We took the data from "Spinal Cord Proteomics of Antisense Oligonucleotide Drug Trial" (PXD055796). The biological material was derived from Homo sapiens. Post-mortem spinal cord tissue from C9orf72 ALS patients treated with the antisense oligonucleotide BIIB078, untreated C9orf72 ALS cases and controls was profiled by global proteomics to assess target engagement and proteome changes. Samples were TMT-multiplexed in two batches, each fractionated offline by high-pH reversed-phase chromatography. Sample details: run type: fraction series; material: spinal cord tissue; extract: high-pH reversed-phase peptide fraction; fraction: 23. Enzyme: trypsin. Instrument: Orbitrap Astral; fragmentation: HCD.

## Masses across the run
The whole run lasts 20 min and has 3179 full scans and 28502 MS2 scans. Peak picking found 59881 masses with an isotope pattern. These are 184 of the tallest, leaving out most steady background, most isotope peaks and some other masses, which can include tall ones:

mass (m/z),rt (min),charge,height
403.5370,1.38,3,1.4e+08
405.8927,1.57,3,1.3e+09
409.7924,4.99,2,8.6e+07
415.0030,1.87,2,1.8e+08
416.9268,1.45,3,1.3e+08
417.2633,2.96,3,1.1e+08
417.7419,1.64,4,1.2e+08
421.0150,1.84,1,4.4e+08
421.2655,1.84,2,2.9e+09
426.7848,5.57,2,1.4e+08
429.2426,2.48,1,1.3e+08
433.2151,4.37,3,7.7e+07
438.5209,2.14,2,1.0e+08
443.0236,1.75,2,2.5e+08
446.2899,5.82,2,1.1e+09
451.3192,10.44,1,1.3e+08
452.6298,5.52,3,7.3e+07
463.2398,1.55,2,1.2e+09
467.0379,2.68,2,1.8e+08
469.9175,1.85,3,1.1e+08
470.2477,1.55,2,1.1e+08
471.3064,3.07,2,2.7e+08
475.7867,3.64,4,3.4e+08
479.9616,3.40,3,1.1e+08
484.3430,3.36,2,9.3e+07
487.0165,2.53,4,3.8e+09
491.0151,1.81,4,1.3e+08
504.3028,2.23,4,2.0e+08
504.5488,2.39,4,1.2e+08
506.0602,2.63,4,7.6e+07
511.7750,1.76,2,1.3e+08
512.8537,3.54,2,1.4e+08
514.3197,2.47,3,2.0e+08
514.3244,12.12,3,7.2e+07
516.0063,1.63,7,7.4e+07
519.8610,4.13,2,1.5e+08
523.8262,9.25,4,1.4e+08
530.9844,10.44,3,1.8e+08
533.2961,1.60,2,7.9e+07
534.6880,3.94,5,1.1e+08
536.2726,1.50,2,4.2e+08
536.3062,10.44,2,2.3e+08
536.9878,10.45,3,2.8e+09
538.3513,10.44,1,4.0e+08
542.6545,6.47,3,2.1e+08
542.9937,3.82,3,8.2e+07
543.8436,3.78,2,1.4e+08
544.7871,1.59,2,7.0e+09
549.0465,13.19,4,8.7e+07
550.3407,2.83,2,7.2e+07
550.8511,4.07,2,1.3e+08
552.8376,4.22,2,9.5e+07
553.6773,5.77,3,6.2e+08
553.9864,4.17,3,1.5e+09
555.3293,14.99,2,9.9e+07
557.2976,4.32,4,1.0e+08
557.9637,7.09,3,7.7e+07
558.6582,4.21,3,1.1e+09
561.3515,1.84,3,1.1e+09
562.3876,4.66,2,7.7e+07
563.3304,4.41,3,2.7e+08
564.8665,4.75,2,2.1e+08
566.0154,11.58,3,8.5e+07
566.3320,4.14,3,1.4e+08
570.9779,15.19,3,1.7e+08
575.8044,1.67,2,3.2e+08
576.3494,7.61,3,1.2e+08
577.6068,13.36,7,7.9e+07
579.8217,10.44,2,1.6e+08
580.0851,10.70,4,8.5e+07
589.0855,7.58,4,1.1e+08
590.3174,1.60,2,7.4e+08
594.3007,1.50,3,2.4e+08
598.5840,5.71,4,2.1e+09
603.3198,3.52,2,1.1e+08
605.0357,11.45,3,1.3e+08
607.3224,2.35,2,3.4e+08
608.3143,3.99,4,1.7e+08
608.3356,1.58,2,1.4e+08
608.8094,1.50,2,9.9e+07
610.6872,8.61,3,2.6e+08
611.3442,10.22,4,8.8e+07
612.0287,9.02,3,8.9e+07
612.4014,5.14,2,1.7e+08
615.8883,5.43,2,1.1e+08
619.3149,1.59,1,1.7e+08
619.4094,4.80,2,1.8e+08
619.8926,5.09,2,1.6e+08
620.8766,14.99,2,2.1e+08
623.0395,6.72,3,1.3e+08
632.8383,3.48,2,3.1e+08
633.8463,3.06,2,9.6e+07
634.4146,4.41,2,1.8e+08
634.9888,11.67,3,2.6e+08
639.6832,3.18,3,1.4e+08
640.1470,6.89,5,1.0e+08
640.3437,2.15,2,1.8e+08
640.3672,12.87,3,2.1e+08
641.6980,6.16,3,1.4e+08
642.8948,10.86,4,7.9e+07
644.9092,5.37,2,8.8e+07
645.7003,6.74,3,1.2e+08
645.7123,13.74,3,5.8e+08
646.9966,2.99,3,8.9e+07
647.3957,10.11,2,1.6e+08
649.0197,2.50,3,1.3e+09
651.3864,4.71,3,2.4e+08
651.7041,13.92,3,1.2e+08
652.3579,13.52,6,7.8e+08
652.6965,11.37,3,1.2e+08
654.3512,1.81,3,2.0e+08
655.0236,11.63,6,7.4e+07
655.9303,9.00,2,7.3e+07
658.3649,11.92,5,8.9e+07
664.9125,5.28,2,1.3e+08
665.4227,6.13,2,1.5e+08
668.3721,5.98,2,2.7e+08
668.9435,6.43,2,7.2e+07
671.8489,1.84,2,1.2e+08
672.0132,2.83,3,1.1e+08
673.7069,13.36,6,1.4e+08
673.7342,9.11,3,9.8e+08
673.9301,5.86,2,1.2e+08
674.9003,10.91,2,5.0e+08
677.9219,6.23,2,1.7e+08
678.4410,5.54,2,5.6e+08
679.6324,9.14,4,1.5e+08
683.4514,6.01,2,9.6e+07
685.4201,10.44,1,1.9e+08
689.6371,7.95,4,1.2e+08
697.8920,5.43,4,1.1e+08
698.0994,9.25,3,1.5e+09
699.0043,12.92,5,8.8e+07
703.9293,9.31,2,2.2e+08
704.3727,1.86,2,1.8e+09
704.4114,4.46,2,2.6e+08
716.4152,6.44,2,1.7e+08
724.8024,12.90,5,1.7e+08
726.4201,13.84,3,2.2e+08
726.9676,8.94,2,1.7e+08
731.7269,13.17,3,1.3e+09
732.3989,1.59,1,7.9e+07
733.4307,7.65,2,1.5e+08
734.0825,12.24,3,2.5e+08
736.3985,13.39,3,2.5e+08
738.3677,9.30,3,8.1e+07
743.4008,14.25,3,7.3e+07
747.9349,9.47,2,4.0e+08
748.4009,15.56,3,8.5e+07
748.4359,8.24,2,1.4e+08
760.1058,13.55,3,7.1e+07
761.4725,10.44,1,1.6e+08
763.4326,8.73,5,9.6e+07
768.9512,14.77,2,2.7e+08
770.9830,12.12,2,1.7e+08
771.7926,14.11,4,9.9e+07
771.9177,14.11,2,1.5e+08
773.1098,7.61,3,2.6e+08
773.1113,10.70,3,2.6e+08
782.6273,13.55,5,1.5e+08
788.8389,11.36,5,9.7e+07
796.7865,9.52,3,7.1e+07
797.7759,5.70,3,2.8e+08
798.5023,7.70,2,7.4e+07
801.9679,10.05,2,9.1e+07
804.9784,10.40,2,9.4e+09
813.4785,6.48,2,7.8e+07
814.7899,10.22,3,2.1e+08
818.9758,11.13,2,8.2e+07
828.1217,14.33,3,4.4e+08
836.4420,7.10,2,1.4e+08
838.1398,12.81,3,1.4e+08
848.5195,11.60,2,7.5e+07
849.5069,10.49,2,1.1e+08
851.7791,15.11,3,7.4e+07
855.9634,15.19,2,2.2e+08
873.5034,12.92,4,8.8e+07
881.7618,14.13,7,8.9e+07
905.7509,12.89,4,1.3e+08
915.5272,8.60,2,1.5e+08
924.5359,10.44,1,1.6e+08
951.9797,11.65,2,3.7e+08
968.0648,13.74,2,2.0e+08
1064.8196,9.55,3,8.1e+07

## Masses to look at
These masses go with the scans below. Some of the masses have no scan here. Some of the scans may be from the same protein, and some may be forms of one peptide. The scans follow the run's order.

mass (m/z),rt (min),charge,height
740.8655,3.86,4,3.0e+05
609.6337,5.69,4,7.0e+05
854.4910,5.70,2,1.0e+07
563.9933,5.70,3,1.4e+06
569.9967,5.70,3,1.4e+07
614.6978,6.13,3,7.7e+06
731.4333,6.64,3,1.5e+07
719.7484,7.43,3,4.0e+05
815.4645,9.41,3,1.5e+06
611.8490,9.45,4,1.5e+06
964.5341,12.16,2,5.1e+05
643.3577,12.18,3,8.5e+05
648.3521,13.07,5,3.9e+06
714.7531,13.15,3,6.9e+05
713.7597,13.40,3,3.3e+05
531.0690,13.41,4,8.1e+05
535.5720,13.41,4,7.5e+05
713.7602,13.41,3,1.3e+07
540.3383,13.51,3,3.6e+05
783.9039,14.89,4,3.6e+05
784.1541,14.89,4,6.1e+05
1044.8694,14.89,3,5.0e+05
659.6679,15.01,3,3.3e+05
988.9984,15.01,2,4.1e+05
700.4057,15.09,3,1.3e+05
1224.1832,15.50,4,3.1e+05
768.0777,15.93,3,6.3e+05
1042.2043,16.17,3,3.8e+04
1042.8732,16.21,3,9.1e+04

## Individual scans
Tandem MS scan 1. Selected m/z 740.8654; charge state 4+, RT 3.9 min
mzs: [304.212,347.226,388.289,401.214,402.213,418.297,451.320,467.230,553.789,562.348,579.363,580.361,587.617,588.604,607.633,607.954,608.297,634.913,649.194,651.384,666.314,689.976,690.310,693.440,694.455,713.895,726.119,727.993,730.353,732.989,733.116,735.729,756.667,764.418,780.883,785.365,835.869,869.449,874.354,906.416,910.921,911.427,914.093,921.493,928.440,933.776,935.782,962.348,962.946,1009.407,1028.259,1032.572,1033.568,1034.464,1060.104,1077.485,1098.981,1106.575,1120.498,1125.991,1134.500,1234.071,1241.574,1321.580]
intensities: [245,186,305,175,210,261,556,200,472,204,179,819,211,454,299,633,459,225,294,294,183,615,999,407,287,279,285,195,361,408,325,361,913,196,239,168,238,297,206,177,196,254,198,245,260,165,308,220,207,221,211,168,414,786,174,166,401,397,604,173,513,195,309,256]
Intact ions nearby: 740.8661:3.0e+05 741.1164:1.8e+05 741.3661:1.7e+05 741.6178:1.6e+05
Candidate sequences:
1) (+304.21)-RESVASGDDRAEEDMDEAIEK(+304.21) [90%]
From: Microtubule-associated protein 1B (MAP1B, P46821)
Identified fragments:
347.226  y3++
451.320  y1
553.789  b8++
562.348  y2-H2O
580.361  y2
607.954  b14+++
689.976  b16+++
690.310  b16+++ M+1
693.440  y3
732.989  b17+++
756.667  b18+++
780.883  b12-NH3++
911.427  b14++
1034.464  b16++
1098.981  b17++
1106.575  b8
1125.991  b18-NH3++
1134.500  b18++

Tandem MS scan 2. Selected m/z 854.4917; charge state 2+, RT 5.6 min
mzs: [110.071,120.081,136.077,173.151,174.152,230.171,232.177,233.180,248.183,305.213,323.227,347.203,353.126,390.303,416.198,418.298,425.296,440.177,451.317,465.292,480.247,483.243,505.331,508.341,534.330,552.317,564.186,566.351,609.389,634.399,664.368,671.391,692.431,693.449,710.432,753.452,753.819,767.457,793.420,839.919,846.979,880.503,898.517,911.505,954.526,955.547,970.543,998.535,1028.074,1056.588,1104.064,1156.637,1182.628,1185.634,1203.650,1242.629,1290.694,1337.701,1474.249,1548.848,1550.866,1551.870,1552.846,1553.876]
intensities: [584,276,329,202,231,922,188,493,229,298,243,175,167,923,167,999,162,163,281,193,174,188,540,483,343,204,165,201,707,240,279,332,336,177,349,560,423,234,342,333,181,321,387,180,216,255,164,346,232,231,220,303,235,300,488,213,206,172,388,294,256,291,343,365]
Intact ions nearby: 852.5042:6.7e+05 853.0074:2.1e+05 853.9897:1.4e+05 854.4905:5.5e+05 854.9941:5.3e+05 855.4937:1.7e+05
Candidate sequences:
1) (+304.21)-ISFTGSTTTGK(+304.21) [99%]
From: Succinate-semialdehyde dehydrogenase, mitochondrial (ALDH5A1, P51649)
Identified fragments:
120.081  F immonium
305.213  cleaved tag
390.303  a1
418.298  b1
451.317  y1
505.331  b2
508.341  y2
609.389  y3
634.399  b3-H2O
692.431  y4-H2O
710.432  y4
753.452  b4
880.503  y6-H2O
898.517  y6
955.547  y7
998.535  b7
1056.588  y8
1182.628  b9-H2O
1185.634  y9-H2O
1203.650  y9
1290.694  y10

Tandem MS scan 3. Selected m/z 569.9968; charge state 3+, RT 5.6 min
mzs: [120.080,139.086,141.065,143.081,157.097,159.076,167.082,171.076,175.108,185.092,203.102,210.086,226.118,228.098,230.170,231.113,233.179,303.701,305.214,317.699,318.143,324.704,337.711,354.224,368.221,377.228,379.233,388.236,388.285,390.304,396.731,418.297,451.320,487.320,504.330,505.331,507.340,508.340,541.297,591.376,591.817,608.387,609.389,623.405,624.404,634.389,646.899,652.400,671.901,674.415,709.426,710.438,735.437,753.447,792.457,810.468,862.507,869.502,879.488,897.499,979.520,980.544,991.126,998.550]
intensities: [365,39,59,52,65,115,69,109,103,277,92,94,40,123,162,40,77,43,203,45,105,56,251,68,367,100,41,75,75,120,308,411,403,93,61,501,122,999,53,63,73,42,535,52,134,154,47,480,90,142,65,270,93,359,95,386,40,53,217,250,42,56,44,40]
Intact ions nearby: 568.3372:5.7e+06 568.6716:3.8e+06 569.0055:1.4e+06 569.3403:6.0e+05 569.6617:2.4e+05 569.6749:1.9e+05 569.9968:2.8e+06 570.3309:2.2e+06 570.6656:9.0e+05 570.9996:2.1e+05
The same neutral mass as scan 2, in a different charge state and at about the same time. Shared peaks include scan 2's b1, b2, b4, b7, y1, y2, y3 and y4.
Candidate sequences:
1) (+304.21)-ISFTGSTTTGK(+304.21) [99%]
From: Succinate-semialdehyde dehydrogenase, mitochondrial (ALDH5A1, P51649)
Identified fragments:
120.080  F immonium
141.065  int(TG-H2O)
159.076  int(TG)
175.108  int(TT-CO)
185.092  int(TT-H2O)
203.102  int(TT)
305.214  cleaved tag
390.304  a1
418.297  b1
451.320  y1
487.320  b2-H2O
505.331  b2
508.340  y2
591.376  y3-H2O
609.389  y3
624.404  a3
634.389  b3-H2O
652.400  b3
710.438  y4
735.437  b4-H2O
753.447  b4
792.457  b5-H2O
810.468  b5
869.502  a6
879.488  b6-H2O
897.499  b6
980.544  b7-H2O
998.550  b7

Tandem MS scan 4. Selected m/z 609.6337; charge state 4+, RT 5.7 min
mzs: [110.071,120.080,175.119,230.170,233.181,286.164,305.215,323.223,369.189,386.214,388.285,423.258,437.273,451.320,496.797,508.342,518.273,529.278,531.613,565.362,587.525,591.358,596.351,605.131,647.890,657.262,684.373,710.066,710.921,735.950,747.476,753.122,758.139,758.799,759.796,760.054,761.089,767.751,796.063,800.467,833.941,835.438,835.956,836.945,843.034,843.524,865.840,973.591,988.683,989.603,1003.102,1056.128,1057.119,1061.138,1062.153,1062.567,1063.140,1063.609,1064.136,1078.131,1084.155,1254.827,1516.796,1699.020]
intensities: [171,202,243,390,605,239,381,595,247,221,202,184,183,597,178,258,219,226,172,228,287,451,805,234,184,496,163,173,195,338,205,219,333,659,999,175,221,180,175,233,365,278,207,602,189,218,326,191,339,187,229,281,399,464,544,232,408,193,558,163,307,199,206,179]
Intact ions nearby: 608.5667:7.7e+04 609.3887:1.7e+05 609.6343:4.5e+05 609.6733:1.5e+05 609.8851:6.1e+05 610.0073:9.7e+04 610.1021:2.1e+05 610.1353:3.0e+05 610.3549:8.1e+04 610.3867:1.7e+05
Candidate sequences:
1) (+304.21)-K(+304.21)VESELIK(+304.21)PINPR [99%]
From: Vitamin K-dependent protein S (PROS1, P07225)
Identified fragments:
175.119  y1
305.215  cleaved tag
369.189  y3-NH3
386.214  y3
591.358  b5++
596.351  y5
605.131  precursor-H2O++++
647.890  b6++
735.950  y10++
800.467  y11++
1254.827  y8
1699.020  y12

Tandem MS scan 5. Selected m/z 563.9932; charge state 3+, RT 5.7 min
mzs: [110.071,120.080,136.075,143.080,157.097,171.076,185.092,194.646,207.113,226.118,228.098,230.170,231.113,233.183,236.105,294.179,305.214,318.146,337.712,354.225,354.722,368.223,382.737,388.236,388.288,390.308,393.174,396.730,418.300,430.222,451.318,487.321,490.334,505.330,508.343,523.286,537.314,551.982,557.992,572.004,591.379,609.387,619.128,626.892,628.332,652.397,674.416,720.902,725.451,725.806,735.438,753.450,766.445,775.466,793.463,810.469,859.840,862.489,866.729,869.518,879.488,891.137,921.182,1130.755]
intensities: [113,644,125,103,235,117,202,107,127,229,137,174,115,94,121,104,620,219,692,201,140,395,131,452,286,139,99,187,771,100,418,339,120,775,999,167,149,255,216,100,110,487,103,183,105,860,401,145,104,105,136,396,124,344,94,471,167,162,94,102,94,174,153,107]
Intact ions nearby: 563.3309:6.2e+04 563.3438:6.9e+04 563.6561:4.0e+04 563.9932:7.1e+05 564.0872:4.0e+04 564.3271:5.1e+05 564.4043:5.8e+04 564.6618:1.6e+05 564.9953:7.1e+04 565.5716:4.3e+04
Candidate sequences: not identified

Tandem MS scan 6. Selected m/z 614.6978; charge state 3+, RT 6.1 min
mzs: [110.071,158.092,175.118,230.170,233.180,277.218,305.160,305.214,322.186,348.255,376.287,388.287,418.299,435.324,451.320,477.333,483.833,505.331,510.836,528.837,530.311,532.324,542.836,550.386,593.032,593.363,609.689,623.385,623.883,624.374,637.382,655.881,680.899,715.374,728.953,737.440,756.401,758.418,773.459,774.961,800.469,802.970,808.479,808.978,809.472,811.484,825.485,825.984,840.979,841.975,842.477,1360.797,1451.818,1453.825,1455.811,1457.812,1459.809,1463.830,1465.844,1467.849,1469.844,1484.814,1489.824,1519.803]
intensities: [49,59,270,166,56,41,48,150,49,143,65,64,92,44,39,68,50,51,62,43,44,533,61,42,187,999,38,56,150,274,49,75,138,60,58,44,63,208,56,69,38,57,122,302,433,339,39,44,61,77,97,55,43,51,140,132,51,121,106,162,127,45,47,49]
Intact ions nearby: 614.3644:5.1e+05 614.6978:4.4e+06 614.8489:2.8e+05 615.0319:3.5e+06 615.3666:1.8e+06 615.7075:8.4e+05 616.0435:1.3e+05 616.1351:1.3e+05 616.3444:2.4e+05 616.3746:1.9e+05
Candidate sequences:
1) (+304.21)-LSM(+15.99)K(+304.21)PEPLFR [99%]
From: Microtubule-associated protein 1B (MAP1B, P46821)
Identified fragments:
158.092  y1-NH3
175.118  y1
305.160  y2-NH3
305.214  cleaved tag
322.186  y2
418.299  b1
477.333  a2
505.331  b2
532.324  y4
542.836  b4++
593.363  precursor-CH4SO+++
624.374  a3
655.881  b6++
758.418  y6
825.485  b9-H2O++
825.984  b9-H2O++ M+1

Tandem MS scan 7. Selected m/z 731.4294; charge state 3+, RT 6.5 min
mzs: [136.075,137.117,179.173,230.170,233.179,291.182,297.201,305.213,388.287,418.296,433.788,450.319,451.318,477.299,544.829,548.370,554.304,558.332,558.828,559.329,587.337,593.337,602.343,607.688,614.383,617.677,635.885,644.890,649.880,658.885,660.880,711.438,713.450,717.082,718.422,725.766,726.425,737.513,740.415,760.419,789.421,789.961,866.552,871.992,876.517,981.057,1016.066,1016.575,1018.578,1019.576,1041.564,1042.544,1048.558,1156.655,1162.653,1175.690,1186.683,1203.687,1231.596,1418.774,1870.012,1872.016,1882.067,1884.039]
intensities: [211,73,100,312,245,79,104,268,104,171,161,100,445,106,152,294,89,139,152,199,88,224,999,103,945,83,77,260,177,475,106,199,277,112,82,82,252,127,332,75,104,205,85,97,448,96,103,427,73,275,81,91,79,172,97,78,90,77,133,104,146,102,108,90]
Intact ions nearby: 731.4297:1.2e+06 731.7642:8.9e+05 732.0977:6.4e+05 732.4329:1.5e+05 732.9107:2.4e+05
Candidate sequences:
1) (+304.21)-K(+304.21)ESYSIYVYK(+304.21) [99%]
From: Histone H2B type 1-J (H2BC11, P06899) (or a close relative)
Identified fragments:
136.075  Y immonium
305.213  cleaved tag
433.788  b2++
451.318  y1
477.299  b3++
558.828  b4++
559.329  b4++ M+1
593.337  b5-H2O++
602.343  b5++
614.383  y2
649.880  b6-H2O++
658.885  b6++
713.450  y3
725.766  precursor-NH3+++
737.513  b1
740.415  b7++
789.961  b8++
866.552  b2
876.517  y4
1175.690  a5
1203.687  b5

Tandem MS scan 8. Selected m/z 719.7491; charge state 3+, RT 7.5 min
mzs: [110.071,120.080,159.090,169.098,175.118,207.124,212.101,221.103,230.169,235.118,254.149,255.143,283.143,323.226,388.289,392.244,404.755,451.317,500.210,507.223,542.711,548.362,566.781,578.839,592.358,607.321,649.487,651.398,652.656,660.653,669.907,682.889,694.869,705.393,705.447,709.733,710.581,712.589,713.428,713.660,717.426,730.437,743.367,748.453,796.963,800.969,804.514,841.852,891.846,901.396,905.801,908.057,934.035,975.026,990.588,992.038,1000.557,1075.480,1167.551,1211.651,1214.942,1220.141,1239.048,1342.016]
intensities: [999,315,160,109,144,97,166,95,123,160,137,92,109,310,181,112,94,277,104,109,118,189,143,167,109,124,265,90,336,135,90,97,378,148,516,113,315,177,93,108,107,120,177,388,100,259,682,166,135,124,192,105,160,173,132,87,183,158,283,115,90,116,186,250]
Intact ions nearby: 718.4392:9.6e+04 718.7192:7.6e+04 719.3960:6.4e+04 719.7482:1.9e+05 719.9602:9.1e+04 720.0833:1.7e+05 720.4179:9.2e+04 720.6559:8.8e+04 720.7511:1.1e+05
Candidate sequences:
1) (+304.21)-SSLIVWHPANPAEK(+304.21) [99%]
From: Microtubule-associated protein 1B (MAP1B, P46821)
Identified fragments:
110.071  H immonium
159.090  W immonium
392.244  b1
451.317  y1
592.358  b3
651.398  y3
705.393  b10++
705.447  b4
730.437  y4-H2O
748.453  y4
804.514  b5
990.588  b6

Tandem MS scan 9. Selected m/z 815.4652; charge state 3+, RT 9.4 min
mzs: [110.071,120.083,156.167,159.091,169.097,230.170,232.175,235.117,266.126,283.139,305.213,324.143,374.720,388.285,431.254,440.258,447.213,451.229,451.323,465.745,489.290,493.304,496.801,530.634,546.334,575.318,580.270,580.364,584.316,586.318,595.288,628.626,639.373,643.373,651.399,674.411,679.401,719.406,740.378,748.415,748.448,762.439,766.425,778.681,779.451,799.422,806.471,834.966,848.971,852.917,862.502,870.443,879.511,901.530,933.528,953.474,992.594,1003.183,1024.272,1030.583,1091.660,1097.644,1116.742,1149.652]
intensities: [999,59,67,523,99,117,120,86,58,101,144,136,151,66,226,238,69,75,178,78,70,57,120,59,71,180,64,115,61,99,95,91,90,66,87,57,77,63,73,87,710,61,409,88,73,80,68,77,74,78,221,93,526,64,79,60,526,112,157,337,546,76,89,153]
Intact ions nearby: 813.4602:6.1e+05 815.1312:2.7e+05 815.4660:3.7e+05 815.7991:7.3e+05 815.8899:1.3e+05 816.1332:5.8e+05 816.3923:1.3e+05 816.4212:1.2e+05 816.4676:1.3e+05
Relative to scan 8, this peptide measures about 287.15 Da heavier. Shared peaks include scan 8's y1, y3 and y4. Moved by the same mass, divided by the ion's charge: scan 8's b1 to 679.401 (b4 here), b3 to 879.511 (b6 here), b4 to 992.594 (b7 here), b5 to 1091.660 (b8 here), b10++ to 848.971 (b13++ here).
Candidate sequences:
1) (+304.21)-TSVSSLIVWHPANPAEK(+304.21) [99%]
From: Microtubule-associated protein 1B (MAP1B, P46821)
Identified fragments:
110.071  H immonium
159.091  W immonium
169.097  int(PA)
235.117  int(HP)
283.139  int(PAN)
305.213  cleaved tag
324.143  int(WH)
451.229  int(PANPA)
451.323  y1
493.304  b2
575.318  y8-H2O++
580.270  int(PANPAE)
580.364  y2
584.316  y8++
651.399  y3
679.401  b4
748.415  b5-H2O
748.448  y4
766.425  b5
848.971  b13++
862.502  y5
879.511  b6
933.528  y6
992.594  b7
1030.583  y7
1091.660  b8
1149.652  y8-H2O

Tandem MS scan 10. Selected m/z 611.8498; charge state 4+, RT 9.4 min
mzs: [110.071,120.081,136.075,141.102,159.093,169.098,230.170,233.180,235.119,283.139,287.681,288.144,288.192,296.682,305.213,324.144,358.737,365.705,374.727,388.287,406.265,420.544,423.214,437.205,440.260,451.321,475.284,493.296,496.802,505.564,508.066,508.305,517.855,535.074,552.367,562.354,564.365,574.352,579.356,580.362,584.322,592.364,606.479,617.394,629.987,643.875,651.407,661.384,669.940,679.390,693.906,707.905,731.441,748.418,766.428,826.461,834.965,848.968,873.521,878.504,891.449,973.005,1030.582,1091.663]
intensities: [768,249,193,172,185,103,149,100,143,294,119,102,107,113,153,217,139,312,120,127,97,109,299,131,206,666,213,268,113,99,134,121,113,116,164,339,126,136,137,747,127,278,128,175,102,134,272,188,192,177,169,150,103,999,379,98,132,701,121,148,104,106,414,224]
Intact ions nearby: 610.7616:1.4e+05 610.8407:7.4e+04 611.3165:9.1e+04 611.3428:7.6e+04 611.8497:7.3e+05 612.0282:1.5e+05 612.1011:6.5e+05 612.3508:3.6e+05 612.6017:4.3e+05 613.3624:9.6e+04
The same neutral mass as scan 9, at another charge and at about the same time. The peaks in common include scan 9's b5, b8, b13++, y1, y2, y3, y7 and y8++.
Candidate sequences:
1) (+304.21)-TSVSSLIVWHPANPAEK(+304.21) [99%]
From: Microtubule-associated protein 1B (MAP1B, P46821)
Identified fragments:
110.071  H immonium
141.102  int(PA-CO)
159.093  W immonium
169.098  int(PA)
235.119  int(HP)
283.139  int(PAN)
305.213  cleaved tag
324.144  int(WH)
374.727  y4++
406.265  b1
423.214  int(VWH)
451.321  y1
475.284  b2-H2O
493.296  b2
562.354  y2-H2O
564.365  a3
574.352  b3-H2O
580.362  y2
584.322  y8++
592.364  b3
651.407  y3
661.384  b4-H2O
679.390  b4
707.905  b10++
748.418  b5-H2O
766.428  b5
848.968  b13++
1030.582  y7
1091.663  b8

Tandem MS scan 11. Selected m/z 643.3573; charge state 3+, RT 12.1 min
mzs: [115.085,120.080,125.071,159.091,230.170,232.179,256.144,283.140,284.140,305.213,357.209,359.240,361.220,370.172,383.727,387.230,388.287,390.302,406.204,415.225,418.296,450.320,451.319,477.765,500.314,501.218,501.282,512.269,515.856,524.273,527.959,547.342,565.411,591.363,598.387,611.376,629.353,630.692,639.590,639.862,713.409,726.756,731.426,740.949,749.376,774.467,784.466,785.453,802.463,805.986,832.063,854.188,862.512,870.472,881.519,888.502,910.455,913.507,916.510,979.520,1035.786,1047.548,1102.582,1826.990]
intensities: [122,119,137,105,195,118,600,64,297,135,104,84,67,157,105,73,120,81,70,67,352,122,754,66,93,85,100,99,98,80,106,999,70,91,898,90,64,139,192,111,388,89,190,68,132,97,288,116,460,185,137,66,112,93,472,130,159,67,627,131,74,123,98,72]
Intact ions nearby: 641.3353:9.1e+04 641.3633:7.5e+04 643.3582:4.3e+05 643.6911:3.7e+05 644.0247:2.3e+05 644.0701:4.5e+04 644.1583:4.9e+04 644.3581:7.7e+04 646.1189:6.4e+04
Candidate sequences:
1) (+304.21)-LEPSANMPWFK(+304.21) [99%]
From: Elongation factor 1-alpha 1 (EEF1A1, P68104) (or a close relative)
Identified fragments:
120.080  F immonium
159.091  W immonium
256.144  int(PW-CO)
284.140  int(PW)
305.213  cleaved tag
370.172  int(PSAN)
390.302  a1
418.296  b1
451.319  y1
547.342  b2
598.387  y2
713.409  b4-H2O
731.426  b4
774.467  a5
784.466  y3
802.463  b5
881.519  y4
916.510  b6
1047.548  b7

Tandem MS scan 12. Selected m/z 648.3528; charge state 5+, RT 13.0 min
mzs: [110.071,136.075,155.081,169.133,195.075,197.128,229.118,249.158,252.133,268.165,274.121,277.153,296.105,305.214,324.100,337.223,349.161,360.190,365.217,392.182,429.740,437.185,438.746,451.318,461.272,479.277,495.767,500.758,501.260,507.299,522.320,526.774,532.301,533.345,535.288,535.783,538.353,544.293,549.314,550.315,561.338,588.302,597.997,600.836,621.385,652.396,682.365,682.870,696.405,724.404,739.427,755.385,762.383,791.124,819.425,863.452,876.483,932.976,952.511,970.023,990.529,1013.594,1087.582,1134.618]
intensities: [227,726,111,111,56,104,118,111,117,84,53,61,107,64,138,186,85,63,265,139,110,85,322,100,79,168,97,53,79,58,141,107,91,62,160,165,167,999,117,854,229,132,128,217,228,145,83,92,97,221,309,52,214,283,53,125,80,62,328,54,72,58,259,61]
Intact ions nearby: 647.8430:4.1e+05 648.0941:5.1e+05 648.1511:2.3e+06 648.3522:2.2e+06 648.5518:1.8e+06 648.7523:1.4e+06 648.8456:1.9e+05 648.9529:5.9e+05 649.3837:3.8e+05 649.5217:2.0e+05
Candidate sequences:
1) (+304.21)-SSAVPPGLPVYLDLC(+57.02)YIPNHSNSK(+304.21) isolated at M+1 [99%]
From: Microtubule-associated protein 1B (MAP1B, P46821)
Identified fragments:
110.071  H immonium
136.075  Y immonium
155.081  int(PG)
169.133  int(VP-CO)
197.128  int(VP)
229.118  int(LD)
249.158  int(YL-CO)
252.133  int(PPG)
268.165  int(AVP)
274.121  int(LC(+57.02))
277.153  int(YL)
296.105  int(C(+57.02)Y-CO)
305.214  cleaved tag
324.100  int(C(+57.02)Y)
349.161  int(PNH)
360.190  int(PVY)
365.217  int(AVPP)
392.182  int(YLD)
429.740  y5-H2O++
437.185  int(LC(+57.02)Y)
438.746  y5++
451.318  y1
461.272  b2-H2O
479.277  b2
495.767  y6++
522.320  a3
532.301  b3-H2O
535.288  y7-H2O++
535.783  y7-NH3++
538.353  y2
544.293  y7++
550.315  b3
561.338  int(PPGLPV)
588.302  int(PVYLD)
600.836  y8++
652.396  y3
682.365  y9++
682.870  y9++ M+1
739.427  y4
762.383  y10++
863.452  y20+++
876.483  y5
932.976  y13++
990.529  y6
1013.594  b8
1087.582  y7

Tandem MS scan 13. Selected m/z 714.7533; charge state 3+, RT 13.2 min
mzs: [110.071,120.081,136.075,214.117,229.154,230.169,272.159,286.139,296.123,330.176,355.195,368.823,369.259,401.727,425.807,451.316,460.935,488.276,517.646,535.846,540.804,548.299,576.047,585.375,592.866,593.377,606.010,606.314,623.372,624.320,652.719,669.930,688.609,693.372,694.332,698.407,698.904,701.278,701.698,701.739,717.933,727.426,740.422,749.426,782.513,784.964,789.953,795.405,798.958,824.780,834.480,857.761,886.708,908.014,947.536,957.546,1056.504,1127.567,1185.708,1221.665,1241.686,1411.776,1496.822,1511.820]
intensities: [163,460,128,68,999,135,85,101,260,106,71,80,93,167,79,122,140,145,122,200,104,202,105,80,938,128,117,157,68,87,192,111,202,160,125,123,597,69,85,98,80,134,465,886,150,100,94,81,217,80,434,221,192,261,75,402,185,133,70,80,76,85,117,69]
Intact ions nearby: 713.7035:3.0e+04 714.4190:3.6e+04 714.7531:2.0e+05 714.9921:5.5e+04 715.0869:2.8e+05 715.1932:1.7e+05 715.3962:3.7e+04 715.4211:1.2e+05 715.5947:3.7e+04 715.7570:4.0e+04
Candidate sequences:
1) (+304.21)-K(+304.21)IGYNPDTVAFVPI [99%]
From: Elongation factor 1-alpha 1 (EEF1A1, P68104) (or a close relative)
Identified fragments:
120.081  F immonium
136.075  Y immonium
229.154  y2
272.159  int(TVA)
369.259  b1++
425.807  b2++
535.846  b4++
592.866  b5++
698.904  b7++
740.422  b8-H2O++
749.426  b8++
789.953  b9-H2O++
798.958  b9++
834.480  b10++
908.014  b11++
957.546  b12++

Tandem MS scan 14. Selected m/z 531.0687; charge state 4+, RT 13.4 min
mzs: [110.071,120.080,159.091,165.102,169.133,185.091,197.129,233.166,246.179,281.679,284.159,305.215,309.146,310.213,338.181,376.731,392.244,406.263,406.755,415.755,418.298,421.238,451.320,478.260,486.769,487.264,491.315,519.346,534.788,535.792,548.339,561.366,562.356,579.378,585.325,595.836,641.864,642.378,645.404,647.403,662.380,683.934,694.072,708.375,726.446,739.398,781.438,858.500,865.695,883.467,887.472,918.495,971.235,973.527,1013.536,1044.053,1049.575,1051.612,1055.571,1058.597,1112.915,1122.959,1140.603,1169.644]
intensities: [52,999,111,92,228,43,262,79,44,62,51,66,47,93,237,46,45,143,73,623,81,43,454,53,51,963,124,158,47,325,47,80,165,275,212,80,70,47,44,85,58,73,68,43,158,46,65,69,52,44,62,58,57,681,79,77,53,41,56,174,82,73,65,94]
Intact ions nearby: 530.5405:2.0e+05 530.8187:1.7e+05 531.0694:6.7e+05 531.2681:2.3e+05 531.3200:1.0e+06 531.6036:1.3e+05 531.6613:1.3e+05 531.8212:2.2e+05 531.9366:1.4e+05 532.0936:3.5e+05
Candidate sequences:
1) (+304.21)-SVGNT(-18.01)IDPVILFQK(+304.21) [50%]
2) (+304.21)-SVGNTID(-18.01)PVILFQK(+304.21) [40%]
From: Microtubule-associated protein 1B (MAP1B, P46821)
Identified fragments for the first candidate:
120.080  F immonium
281.679  y2-NH3++
305.215  cleaved tag
310.213  int(PVI)
392.244  b1
451.320  y1
491.315  b2
548.339  b3
561.366  y2-H2O
562.356  y2-NH3
579.378  y2
662.380  b4
726.446  y3
858.500  b6
973.527  b7
1169.644  b9

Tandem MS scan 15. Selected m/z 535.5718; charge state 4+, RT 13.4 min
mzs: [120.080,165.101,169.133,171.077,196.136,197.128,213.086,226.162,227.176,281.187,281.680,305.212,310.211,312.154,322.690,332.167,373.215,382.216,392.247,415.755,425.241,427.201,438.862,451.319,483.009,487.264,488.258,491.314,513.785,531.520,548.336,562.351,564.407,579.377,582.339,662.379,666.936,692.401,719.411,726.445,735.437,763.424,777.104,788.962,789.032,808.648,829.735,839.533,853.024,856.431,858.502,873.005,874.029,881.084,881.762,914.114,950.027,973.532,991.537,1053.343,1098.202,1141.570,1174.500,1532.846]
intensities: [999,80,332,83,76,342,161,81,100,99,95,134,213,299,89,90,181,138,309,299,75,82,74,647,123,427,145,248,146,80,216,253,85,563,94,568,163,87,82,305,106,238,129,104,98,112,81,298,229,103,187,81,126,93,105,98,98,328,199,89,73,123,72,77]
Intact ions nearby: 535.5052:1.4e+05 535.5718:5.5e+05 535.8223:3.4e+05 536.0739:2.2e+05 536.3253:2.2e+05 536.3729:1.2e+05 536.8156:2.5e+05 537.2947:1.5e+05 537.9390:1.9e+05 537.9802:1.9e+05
Candidate sequences:
1) (+304.21)-SVGNTIDPVILFQK(+304.21) [99%]
From: Microtubule-associated protein 1B (MAP1B, P46821)
Identified fragments:
120.080  F immonium
169.133  int(PV-CO)
197.128  int(PV)
213.086  int(DP)
226.162  y1++
227.176  int(IL)
281.680  y2-NH3++
305.212  cleaved tag
310.211  int(PVI)
312.154  int(DPV)
392.247  b1
425.241  int(IDPV)
451.319  y1
491.314  b2
548.336  b3
562.351  y2-NH3
579.377  y2
662.379  b4
726.445  y3
763.424  b5
839.533  y4
858.502  b6-H2O
973.532  b7-H2O
991.537  b7

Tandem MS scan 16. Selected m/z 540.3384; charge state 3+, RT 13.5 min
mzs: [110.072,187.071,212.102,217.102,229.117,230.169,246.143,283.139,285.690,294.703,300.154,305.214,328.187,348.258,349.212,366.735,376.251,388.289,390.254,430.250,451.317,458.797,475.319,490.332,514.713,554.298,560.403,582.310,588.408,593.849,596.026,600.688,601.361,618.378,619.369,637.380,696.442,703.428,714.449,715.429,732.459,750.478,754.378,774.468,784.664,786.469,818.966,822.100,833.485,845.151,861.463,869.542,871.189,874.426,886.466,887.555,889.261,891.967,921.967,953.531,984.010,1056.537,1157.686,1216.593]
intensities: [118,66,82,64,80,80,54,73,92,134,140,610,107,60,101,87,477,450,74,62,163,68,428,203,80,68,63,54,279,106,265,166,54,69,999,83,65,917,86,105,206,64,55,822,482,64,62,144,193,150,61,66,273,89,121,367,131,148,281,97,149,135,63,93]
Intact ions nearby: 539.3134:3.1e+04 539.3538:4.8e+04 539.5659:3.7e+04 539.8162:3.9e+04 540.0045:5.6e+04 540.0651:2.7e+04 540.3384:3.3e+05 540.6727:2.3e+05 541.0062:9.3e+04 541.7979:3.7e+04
Candidate sequences:
1) (+304.21)-AVLDALLE(-18.01)GK(+304.21) [65%]
From: Microtubule-associated protein 1B (MAP1B, P46821) (or a close relative), if the peptide is right
Identified fragments:
187.071  int(DA)
229.117  int(LD)
300.154  int(LDA)
305.214  cleaved tag
328.187  int(VLD)
348.258  a1
366.735  y4++
376.251  b1
451.317  y1
458.797  y6++
475.319  b2
490.332  y2-H2O
560.403  a3
588.408  b3
601.361  y3-H2O
619.369  y3
703.428  b4
714.449  y4-H2O
715.429  y4-NH3
732.459  y4
774.468  b5
869.542  b6-H2O
887.555  b6

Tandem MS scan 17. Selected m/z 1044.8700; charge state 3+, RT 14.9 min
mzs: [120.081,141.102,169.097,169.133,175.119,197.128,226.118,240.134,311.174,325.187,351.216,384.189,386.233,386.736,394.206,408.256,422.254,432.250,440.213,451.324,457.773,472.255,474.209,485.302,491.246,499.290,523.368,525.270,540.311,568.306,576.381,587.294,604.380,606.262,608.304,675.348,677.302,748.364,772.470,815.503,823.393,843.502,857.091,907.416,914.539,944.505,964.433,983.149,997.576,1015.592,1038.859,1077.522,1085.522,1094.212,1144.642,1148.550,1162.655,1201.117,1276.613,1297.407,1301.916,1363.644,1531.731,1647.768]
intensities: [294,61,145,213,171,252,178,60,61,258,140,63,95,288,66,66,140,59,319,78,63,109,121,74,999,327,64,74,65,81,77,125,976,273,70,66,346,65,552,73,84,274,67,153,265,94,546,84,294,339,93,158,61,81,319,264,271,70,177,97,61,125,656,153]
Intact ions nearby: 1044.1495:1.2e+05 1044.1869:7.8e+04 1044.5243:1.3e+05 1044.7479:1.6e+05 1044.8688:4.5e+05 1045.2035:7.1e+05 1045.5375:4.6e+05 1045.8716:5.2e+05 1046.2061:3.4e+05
Candidate sequences:
1) (+304.21)-WLPAAATFPVQDPASGAALGMVADC(+57.02)GVR [99%]
From: Succinate-semialdehyde dehydrogenase, mitochondrial (ALDH5A1, P51649)
Identified fragments:
120.081  F immonium
141.102  int(PA-CO)
169.097  int(PA)
169.133  int(PV-CO)
175.119  y1
197.128  int(PV)
240.134  int(PAA)
325.187  int(PVQ)
384.189  int(PASGA)
440.213  int(PVQD)
472.255  int(FPVQ)
474.209  y4-NH3
576.381  a2
604.380  b2
606.262  y5
608.304  int(PVQDPA)
677.302  y6
772.470  b4
843.502  b5
907.416  y8
914.539  b6
964.433  y9
997.576  b7-H2O
1015.592  b7
1038.859  precursor-H2O+++
1077.522  y10
1144.642  b8-H2O
1148.550  y11
1162.655  b8
1276.613  y13
1363.644  y14
1531.731  y16

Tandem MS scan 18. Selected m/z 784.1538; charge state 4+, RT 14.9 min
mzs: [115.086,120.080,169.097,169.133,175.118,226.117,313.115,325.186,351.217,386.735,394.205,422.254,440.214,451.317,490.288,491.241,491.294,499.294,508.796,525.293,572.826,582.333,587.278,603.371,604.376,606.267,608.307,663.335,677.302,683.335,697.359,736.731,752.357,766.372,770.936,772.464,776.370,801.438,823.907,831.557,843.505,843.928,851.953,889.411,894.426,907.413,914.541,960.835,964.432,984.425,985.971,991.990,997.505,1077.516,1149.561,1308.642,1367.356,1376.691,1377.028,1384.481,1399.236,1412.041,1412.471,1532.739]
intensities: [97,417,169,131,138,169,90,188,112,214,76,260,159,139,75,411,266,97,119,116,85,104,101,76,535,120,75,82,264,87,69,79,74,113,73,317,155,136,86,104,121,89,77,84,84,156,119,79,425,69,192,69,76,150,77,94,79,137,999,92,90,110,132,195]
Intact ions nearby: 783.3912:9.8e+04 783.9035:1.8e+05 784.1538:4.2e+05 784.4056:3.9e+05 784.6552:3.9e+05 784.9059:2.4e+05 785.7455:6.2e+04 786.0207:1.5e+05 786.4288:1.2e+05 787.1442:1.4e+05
Candidate sequences:
1) (+304.21)-WLPAAATFPVQDPASGAALGMVADC(+57.02)GVR isolated at M+1 [99%]
From: Succinate-semialdehyde dehydrogenase, mitochondrial (ALDH5A1, P51649)
Identified fragments:
120.080  F immonium
175.118  y1
325.186  int(PVQ)
440.214  int(PVQD)
491.241  y4
491.294  b1
604.376  b2
606.267  y5
608.307  int(PVQDPA)
677.302  y6
766.372  y16++
772.464  b4
776.370  y7
843.505  b5
889.411  y8-H2O
907.413  y8
914.541  b6
964.432  y9
985.971  y20++
1077.516  y10

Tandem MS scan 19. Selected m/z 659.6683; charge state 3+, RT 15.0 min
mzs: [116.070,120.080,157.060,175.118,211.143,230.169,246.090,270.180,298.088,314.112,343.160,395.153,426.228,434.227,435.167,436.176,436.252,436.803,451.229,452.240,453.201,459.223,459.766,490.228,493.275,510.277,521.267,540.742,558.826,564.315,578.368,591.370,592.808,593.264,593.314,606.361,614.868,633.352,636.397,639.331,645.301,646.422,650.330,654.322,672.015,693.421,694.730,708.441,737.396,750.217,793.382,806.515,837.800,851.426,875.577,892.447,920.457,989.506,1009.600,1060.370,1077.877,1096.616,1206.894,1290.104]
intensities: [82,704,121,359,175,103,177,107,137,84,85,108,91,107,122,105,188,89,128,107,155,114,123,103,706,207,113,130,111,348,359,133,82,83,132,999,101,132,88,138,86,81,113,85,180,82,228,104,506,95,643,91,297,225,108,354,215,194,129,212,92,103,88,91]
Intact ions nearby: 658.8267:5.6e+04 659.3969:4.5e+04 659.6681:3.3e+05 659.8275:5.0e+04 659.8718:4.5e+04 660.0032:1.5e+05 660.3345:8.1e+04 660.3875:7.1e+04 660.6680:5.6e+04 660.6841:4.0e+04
Candidate sequences:
1) (+304.21)-MGIMNSFVNDIFER [99%]
From: Histone H2B type 1-J (H2BC11, P06899) (or a close relative)
Identified fragments:
120.080  F immonium
175.118  y1
246.090  int(MN)
343.160  int(NDI)
436.252  b1
451.229  y3
490.228  int(NDIF)
493.275  b2
564.315  y4
578.368  a3
606.361  b3
737.396  b4
793.382  y6
892.447  y7
920.457  b6-H2O

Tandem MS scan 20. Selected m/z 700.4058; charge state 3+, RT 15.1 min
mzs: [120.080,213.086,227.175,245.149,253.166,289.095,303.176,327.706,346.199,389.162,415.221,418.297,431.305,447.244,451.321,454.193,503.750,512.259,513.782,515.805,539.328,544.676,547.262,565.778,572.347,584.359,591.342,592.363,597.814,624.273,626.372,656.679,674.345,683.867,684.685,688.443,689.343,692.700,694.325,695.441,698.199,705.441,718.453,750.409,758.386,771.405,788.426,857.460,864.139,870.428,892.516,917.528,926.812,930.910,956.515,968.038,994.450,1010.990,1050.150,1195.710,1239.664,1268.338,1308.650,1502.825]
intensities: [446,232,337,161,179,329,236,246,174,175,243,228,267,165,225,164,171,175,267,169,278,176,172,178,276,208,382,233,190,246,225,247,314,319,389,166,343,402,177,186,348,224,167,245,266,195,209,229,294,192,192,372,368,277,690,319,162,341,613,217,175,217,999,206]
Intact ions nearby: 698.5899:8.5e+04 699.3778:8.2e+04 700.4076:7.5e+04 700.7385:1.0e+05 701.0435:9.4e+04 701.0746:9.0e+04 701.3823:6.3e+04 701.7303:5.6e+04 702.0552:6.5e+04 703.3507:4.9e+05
Candidate sequences:
1) (+304.21)-LSSLPDLIPALTAAEQR [90%]
From: Serine/threonine-protein phosphatase 4 regulatory subunit 4 (PPP4R4, Q6NUP7)
Identified fragments:
303.176  y2
418.297  b1
592.363  b3
705.441  b4
771.405  y7-NH3
788.426  y7
917.528  b6
956.515  y9

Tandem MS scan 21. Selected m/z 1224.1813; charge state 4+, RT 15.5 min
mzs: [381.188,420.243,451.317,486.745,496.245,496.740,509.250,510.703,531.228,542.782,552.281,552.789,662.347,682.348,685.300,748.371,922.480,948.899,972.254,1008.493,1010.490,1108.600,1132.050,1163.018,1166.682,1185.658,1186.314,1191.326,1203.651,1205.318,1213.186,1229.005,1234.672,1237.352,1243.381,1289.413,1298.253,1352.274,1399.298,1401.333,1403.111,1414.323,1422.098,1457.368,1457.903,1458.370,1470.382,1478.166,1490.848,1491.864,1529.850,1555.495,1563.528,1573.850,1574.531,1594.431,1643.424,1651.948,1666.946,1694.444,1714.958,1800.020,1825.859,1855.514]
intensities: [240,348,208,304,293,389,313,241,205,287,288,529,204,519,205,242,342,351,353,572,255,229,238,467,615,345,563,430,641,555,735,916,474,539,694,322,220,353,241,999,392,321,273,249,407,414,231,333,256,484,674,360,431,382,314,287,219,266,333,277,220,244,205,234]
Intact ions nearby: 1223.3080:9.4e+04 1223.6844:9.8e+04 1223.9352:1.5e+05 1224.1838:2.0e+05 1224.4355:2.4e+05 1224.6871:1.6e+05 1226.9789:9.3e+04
Candidate sequences:
1) (+304.21)-DGNASGTTLLEALDC(+57.02)ILPPTRPTDK(+304.21)PLRLPLQDVYK(+304.21) isolated at M+3 [50%]
2) (+304.21)-DGNASGTTLLEALDC(+57.02)ILPPTRPTDK(+304.21)PLRLPLQ(+0.98)DVYK(+304.21) isolated at M+2 [5%]
From: Elongation factor 1-alpha 1 (EEF1A1, P68104) (or a close relative), if the peptide is right
Identified fragments for the first candidate:
420.243  b1
451.317  y1
662.347  b4
1008.493  b8
1166.682  y7
1234.672  b10

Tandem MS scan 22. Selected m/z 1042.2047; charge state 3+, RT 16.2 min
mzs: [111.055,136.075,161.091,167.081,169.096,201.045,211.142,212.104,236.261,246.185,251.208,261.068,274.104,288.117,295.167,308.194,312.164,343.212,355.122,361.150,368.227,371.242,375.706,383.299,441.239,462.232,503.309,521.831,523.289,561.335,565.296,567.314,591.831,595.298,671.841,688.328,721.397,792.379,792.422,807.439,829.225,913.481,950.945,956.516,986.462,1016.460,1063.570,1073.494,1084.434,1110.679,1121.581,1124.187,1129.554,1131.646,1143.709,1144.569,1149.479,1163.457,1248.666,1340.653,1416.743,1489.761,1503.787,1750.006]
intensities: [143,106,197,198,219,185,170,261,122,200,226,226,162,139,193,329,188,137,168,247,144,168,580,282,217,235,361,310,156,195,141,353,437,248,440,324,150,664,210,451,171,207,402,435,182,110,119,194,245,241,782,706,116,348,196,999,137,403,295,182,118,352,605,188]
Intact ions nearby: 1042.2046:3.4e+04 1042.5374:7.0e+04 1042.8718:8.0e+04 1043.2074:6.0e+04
Candidate sequences:
1) (+304.21)-MENSSYLPNPLASPALMVLASTAEASR [90%]
From: E3 ubiquitin-protein ligase RNF220 (RNF220, Q5VTB9)
Identified fragments:
136.075  Y immonium
462.232  y4
565.296  b2
792.379  y8
1016.460  b6
1129.554  b7
1248.666  y12
1340.653  b9
1416.743  y14
1503.787  y15

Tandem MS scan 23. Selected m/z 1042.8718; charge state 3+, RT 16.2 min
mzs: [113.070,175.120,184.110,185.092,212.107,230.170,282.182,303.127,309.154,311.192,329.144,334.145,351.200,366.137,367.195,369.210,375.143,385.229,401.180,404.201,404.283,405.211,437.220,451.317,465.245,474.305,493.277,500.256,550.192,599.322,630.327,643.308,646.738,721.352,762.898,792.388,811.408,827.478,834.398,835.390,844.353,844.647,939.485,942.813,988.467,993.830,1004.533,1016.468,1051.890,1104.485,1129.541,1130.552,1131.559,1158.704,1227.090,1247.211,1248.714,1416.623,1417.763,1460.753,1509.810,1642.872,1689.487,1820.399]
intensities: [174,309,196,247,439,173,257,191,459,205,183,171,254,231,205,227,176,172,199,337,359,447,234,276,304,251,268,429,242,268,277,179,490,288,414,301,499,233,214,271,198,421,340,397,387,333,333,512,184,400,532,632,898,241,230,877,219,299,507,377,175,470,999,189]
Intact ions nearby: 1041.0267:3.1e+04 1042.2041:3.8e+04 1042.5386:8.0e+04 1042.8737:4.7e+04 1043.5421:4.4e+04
Candidate sequences:
1) (+304.21)-MENSSYLPNPLASPALMVLASTAEASR isolated at M+2 [60%]
From: E3 ubiquitin-protein ligase RNF220 (RNF220, Q5VTB9), if the peptide is right
Identified fragments:
175.120  y1
309.154  y6-NH3++
721.352  y7
792.388  y8
835.390  b5-H2O
1004.533  y10
1016.468  b6
1129.541  b7
1130.552  b7 M+1
1131.559  b7 M+2

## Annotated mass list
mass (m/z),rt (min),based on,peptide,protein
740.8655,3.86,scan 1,(+304.21)-RESVASGDDRAEEDMDEAIEK(+304.21),MAP1B
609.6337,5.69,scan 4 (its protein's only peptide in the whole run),(+304.21)-K(+304.21)VESELIK(+304.21)PINPR,PROS1 (rests on one peptide)
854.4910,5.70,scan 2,(+304.21)-ISFTGSTTTGK(+304.21),ALDH5A1
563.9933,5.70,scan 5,unknown,-
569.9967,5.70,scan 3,(+304.21)-ISFTGSTTTGK(+304.21),ALDH5A1
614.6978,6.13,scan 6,(+304.21)-LSM(+15.99)K(+304.21)PEPLFR,MAP1B
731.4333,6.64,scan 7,(+304.21)-K(+304.21)ESYSIYVYK(+304.21),H2BC11 (or a close relative)
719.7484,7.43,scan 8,(+304.21)-SSLIVWHPANPAEK(+304.21),MAP1B
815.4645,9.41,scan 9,(+304.21)-TSVSSLIVWHPANPAEK(+304.21),MAP1B
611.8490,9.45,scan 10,(+304.21)-TSVSSLIVWHPANPAEK(+304.21),MAP1B
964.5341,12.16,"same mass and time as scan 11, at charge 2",(+304.21)-LEPSANMPWFK(+304.21),EEF1A1 (or a close relative)
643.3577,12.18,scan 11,(+304.21)-LEPSANMPWFK(+304.21),EEF1A1 (or a close relative)
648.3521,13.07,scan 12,(+304.21)-SSAVPPGLPVYLDLC(+57.02)YIPNHSNSK(+304.21) isolated at M+1,MAP1B
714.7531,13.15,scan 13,(+304.21)-K(+304.21)IGYNPDTVAFVPI,EEF1A1 (or a close relative)
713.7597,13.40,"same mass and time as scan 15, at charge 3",(+304.21)-SVGNTIDPVILFQK(+304.21),MAP1B
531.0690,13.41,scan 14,(+304.21)-SVGNT(-18.01)IDPVILFQK(+304.21) (site uncertain),MAP1B
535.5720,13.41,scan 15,(+304.21)-SVGNTIDPVILFQK(+304.21),MAP1B
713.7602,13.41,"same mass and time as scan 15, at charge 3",(+304.21)-SVGNTIDPVILFQK(+304.21),MAP1B
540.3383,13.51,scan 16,(+304.21)-AVLDALLE(-18.01)GK(+304.21) (uncertain),"MAP1B (or a close relative), if the peptide is right"
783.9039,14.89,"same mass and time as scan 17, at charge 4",(+304.21)-WLPAAATFPVQDPASGAALGMVADC(+57.02)GVR,ALDH5A1
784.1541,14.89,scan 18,(+304.21)-WLPAAATFPVQDPASGAALGMVADC(+57.02)GVR isolated at M+1,ALDH5A1
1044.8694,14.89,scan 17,(+304.21)-WLPAAATFPVQDPASGAALGMVADC(+57.02)GVR,ALDH5A1
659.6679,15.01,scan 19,(+304.21)-MGIMNSFVNDIFER,H2BC11 (or a close relative)
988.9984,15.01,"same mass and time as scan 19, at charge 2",(+304.21)-MGIMNSFVNDIFER,H2BC11 (or a close relative)
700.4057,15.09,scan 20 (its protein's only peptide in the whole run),(+304.21)-LSSLPDLIPALTAAEQR,PPP4R4 (rests on one peptide)
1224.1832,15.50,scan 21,(+304.21)-DGNASGTTLLEALDC(+57.02)ILPPTRPTDK(+304.21)PLRLPLQDVYK(+304.21) isolated at M+3 (uncertain),"EEF1A1 (or a close relative), if the peptide is right"
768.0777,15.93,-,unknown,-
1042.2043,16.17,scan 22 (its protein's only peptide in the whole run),(+304.21)-MENSSYLPNPLASPALMVLASTAEASR,RNF220 (rests on one peptide)
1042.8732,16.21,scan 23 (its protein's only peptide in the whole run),(+304.21)-MENSSYLPNPLASPALMVLASTAEASR isolated at M+2 (uncertain),"RNF220, if the peptide is right (rests on one peptide)"

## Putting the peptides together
- Scans 1, 6, 8, 9, 10, 12, 14 and 15: 6 peptides of Microtubule-associated protein 1B (MAP1B, P46821). These scans cover residues 391-414, 467-483, 990-1010 and 2347-2370 of its 2468 residues. Scan 16 may belong here too.
- Scans 2, 3, 17 and 18: 2 peptides of Succinate-semialdehyde dehydrogenase, mitochondrial (ALDH5A1, P51649). These scans cover residues 69-96 and 280-290 of its 535 residues.
- Scans 7 and 19: 2 peptides of Histone H2B type 1-J (H2BC11, P06899). These scans cover residues 35-44 and 60-73 of its 126 residues. Each could also come from a close relative.
- Scans 11 and 13: 2 peptides of Elongation factor 1-alpha 1 (EEF1A1, P68104). These scans cover residues 180-193 and 202-212 of its 462 residues. Each could also come from a close relative. Scan 21 may belong here too.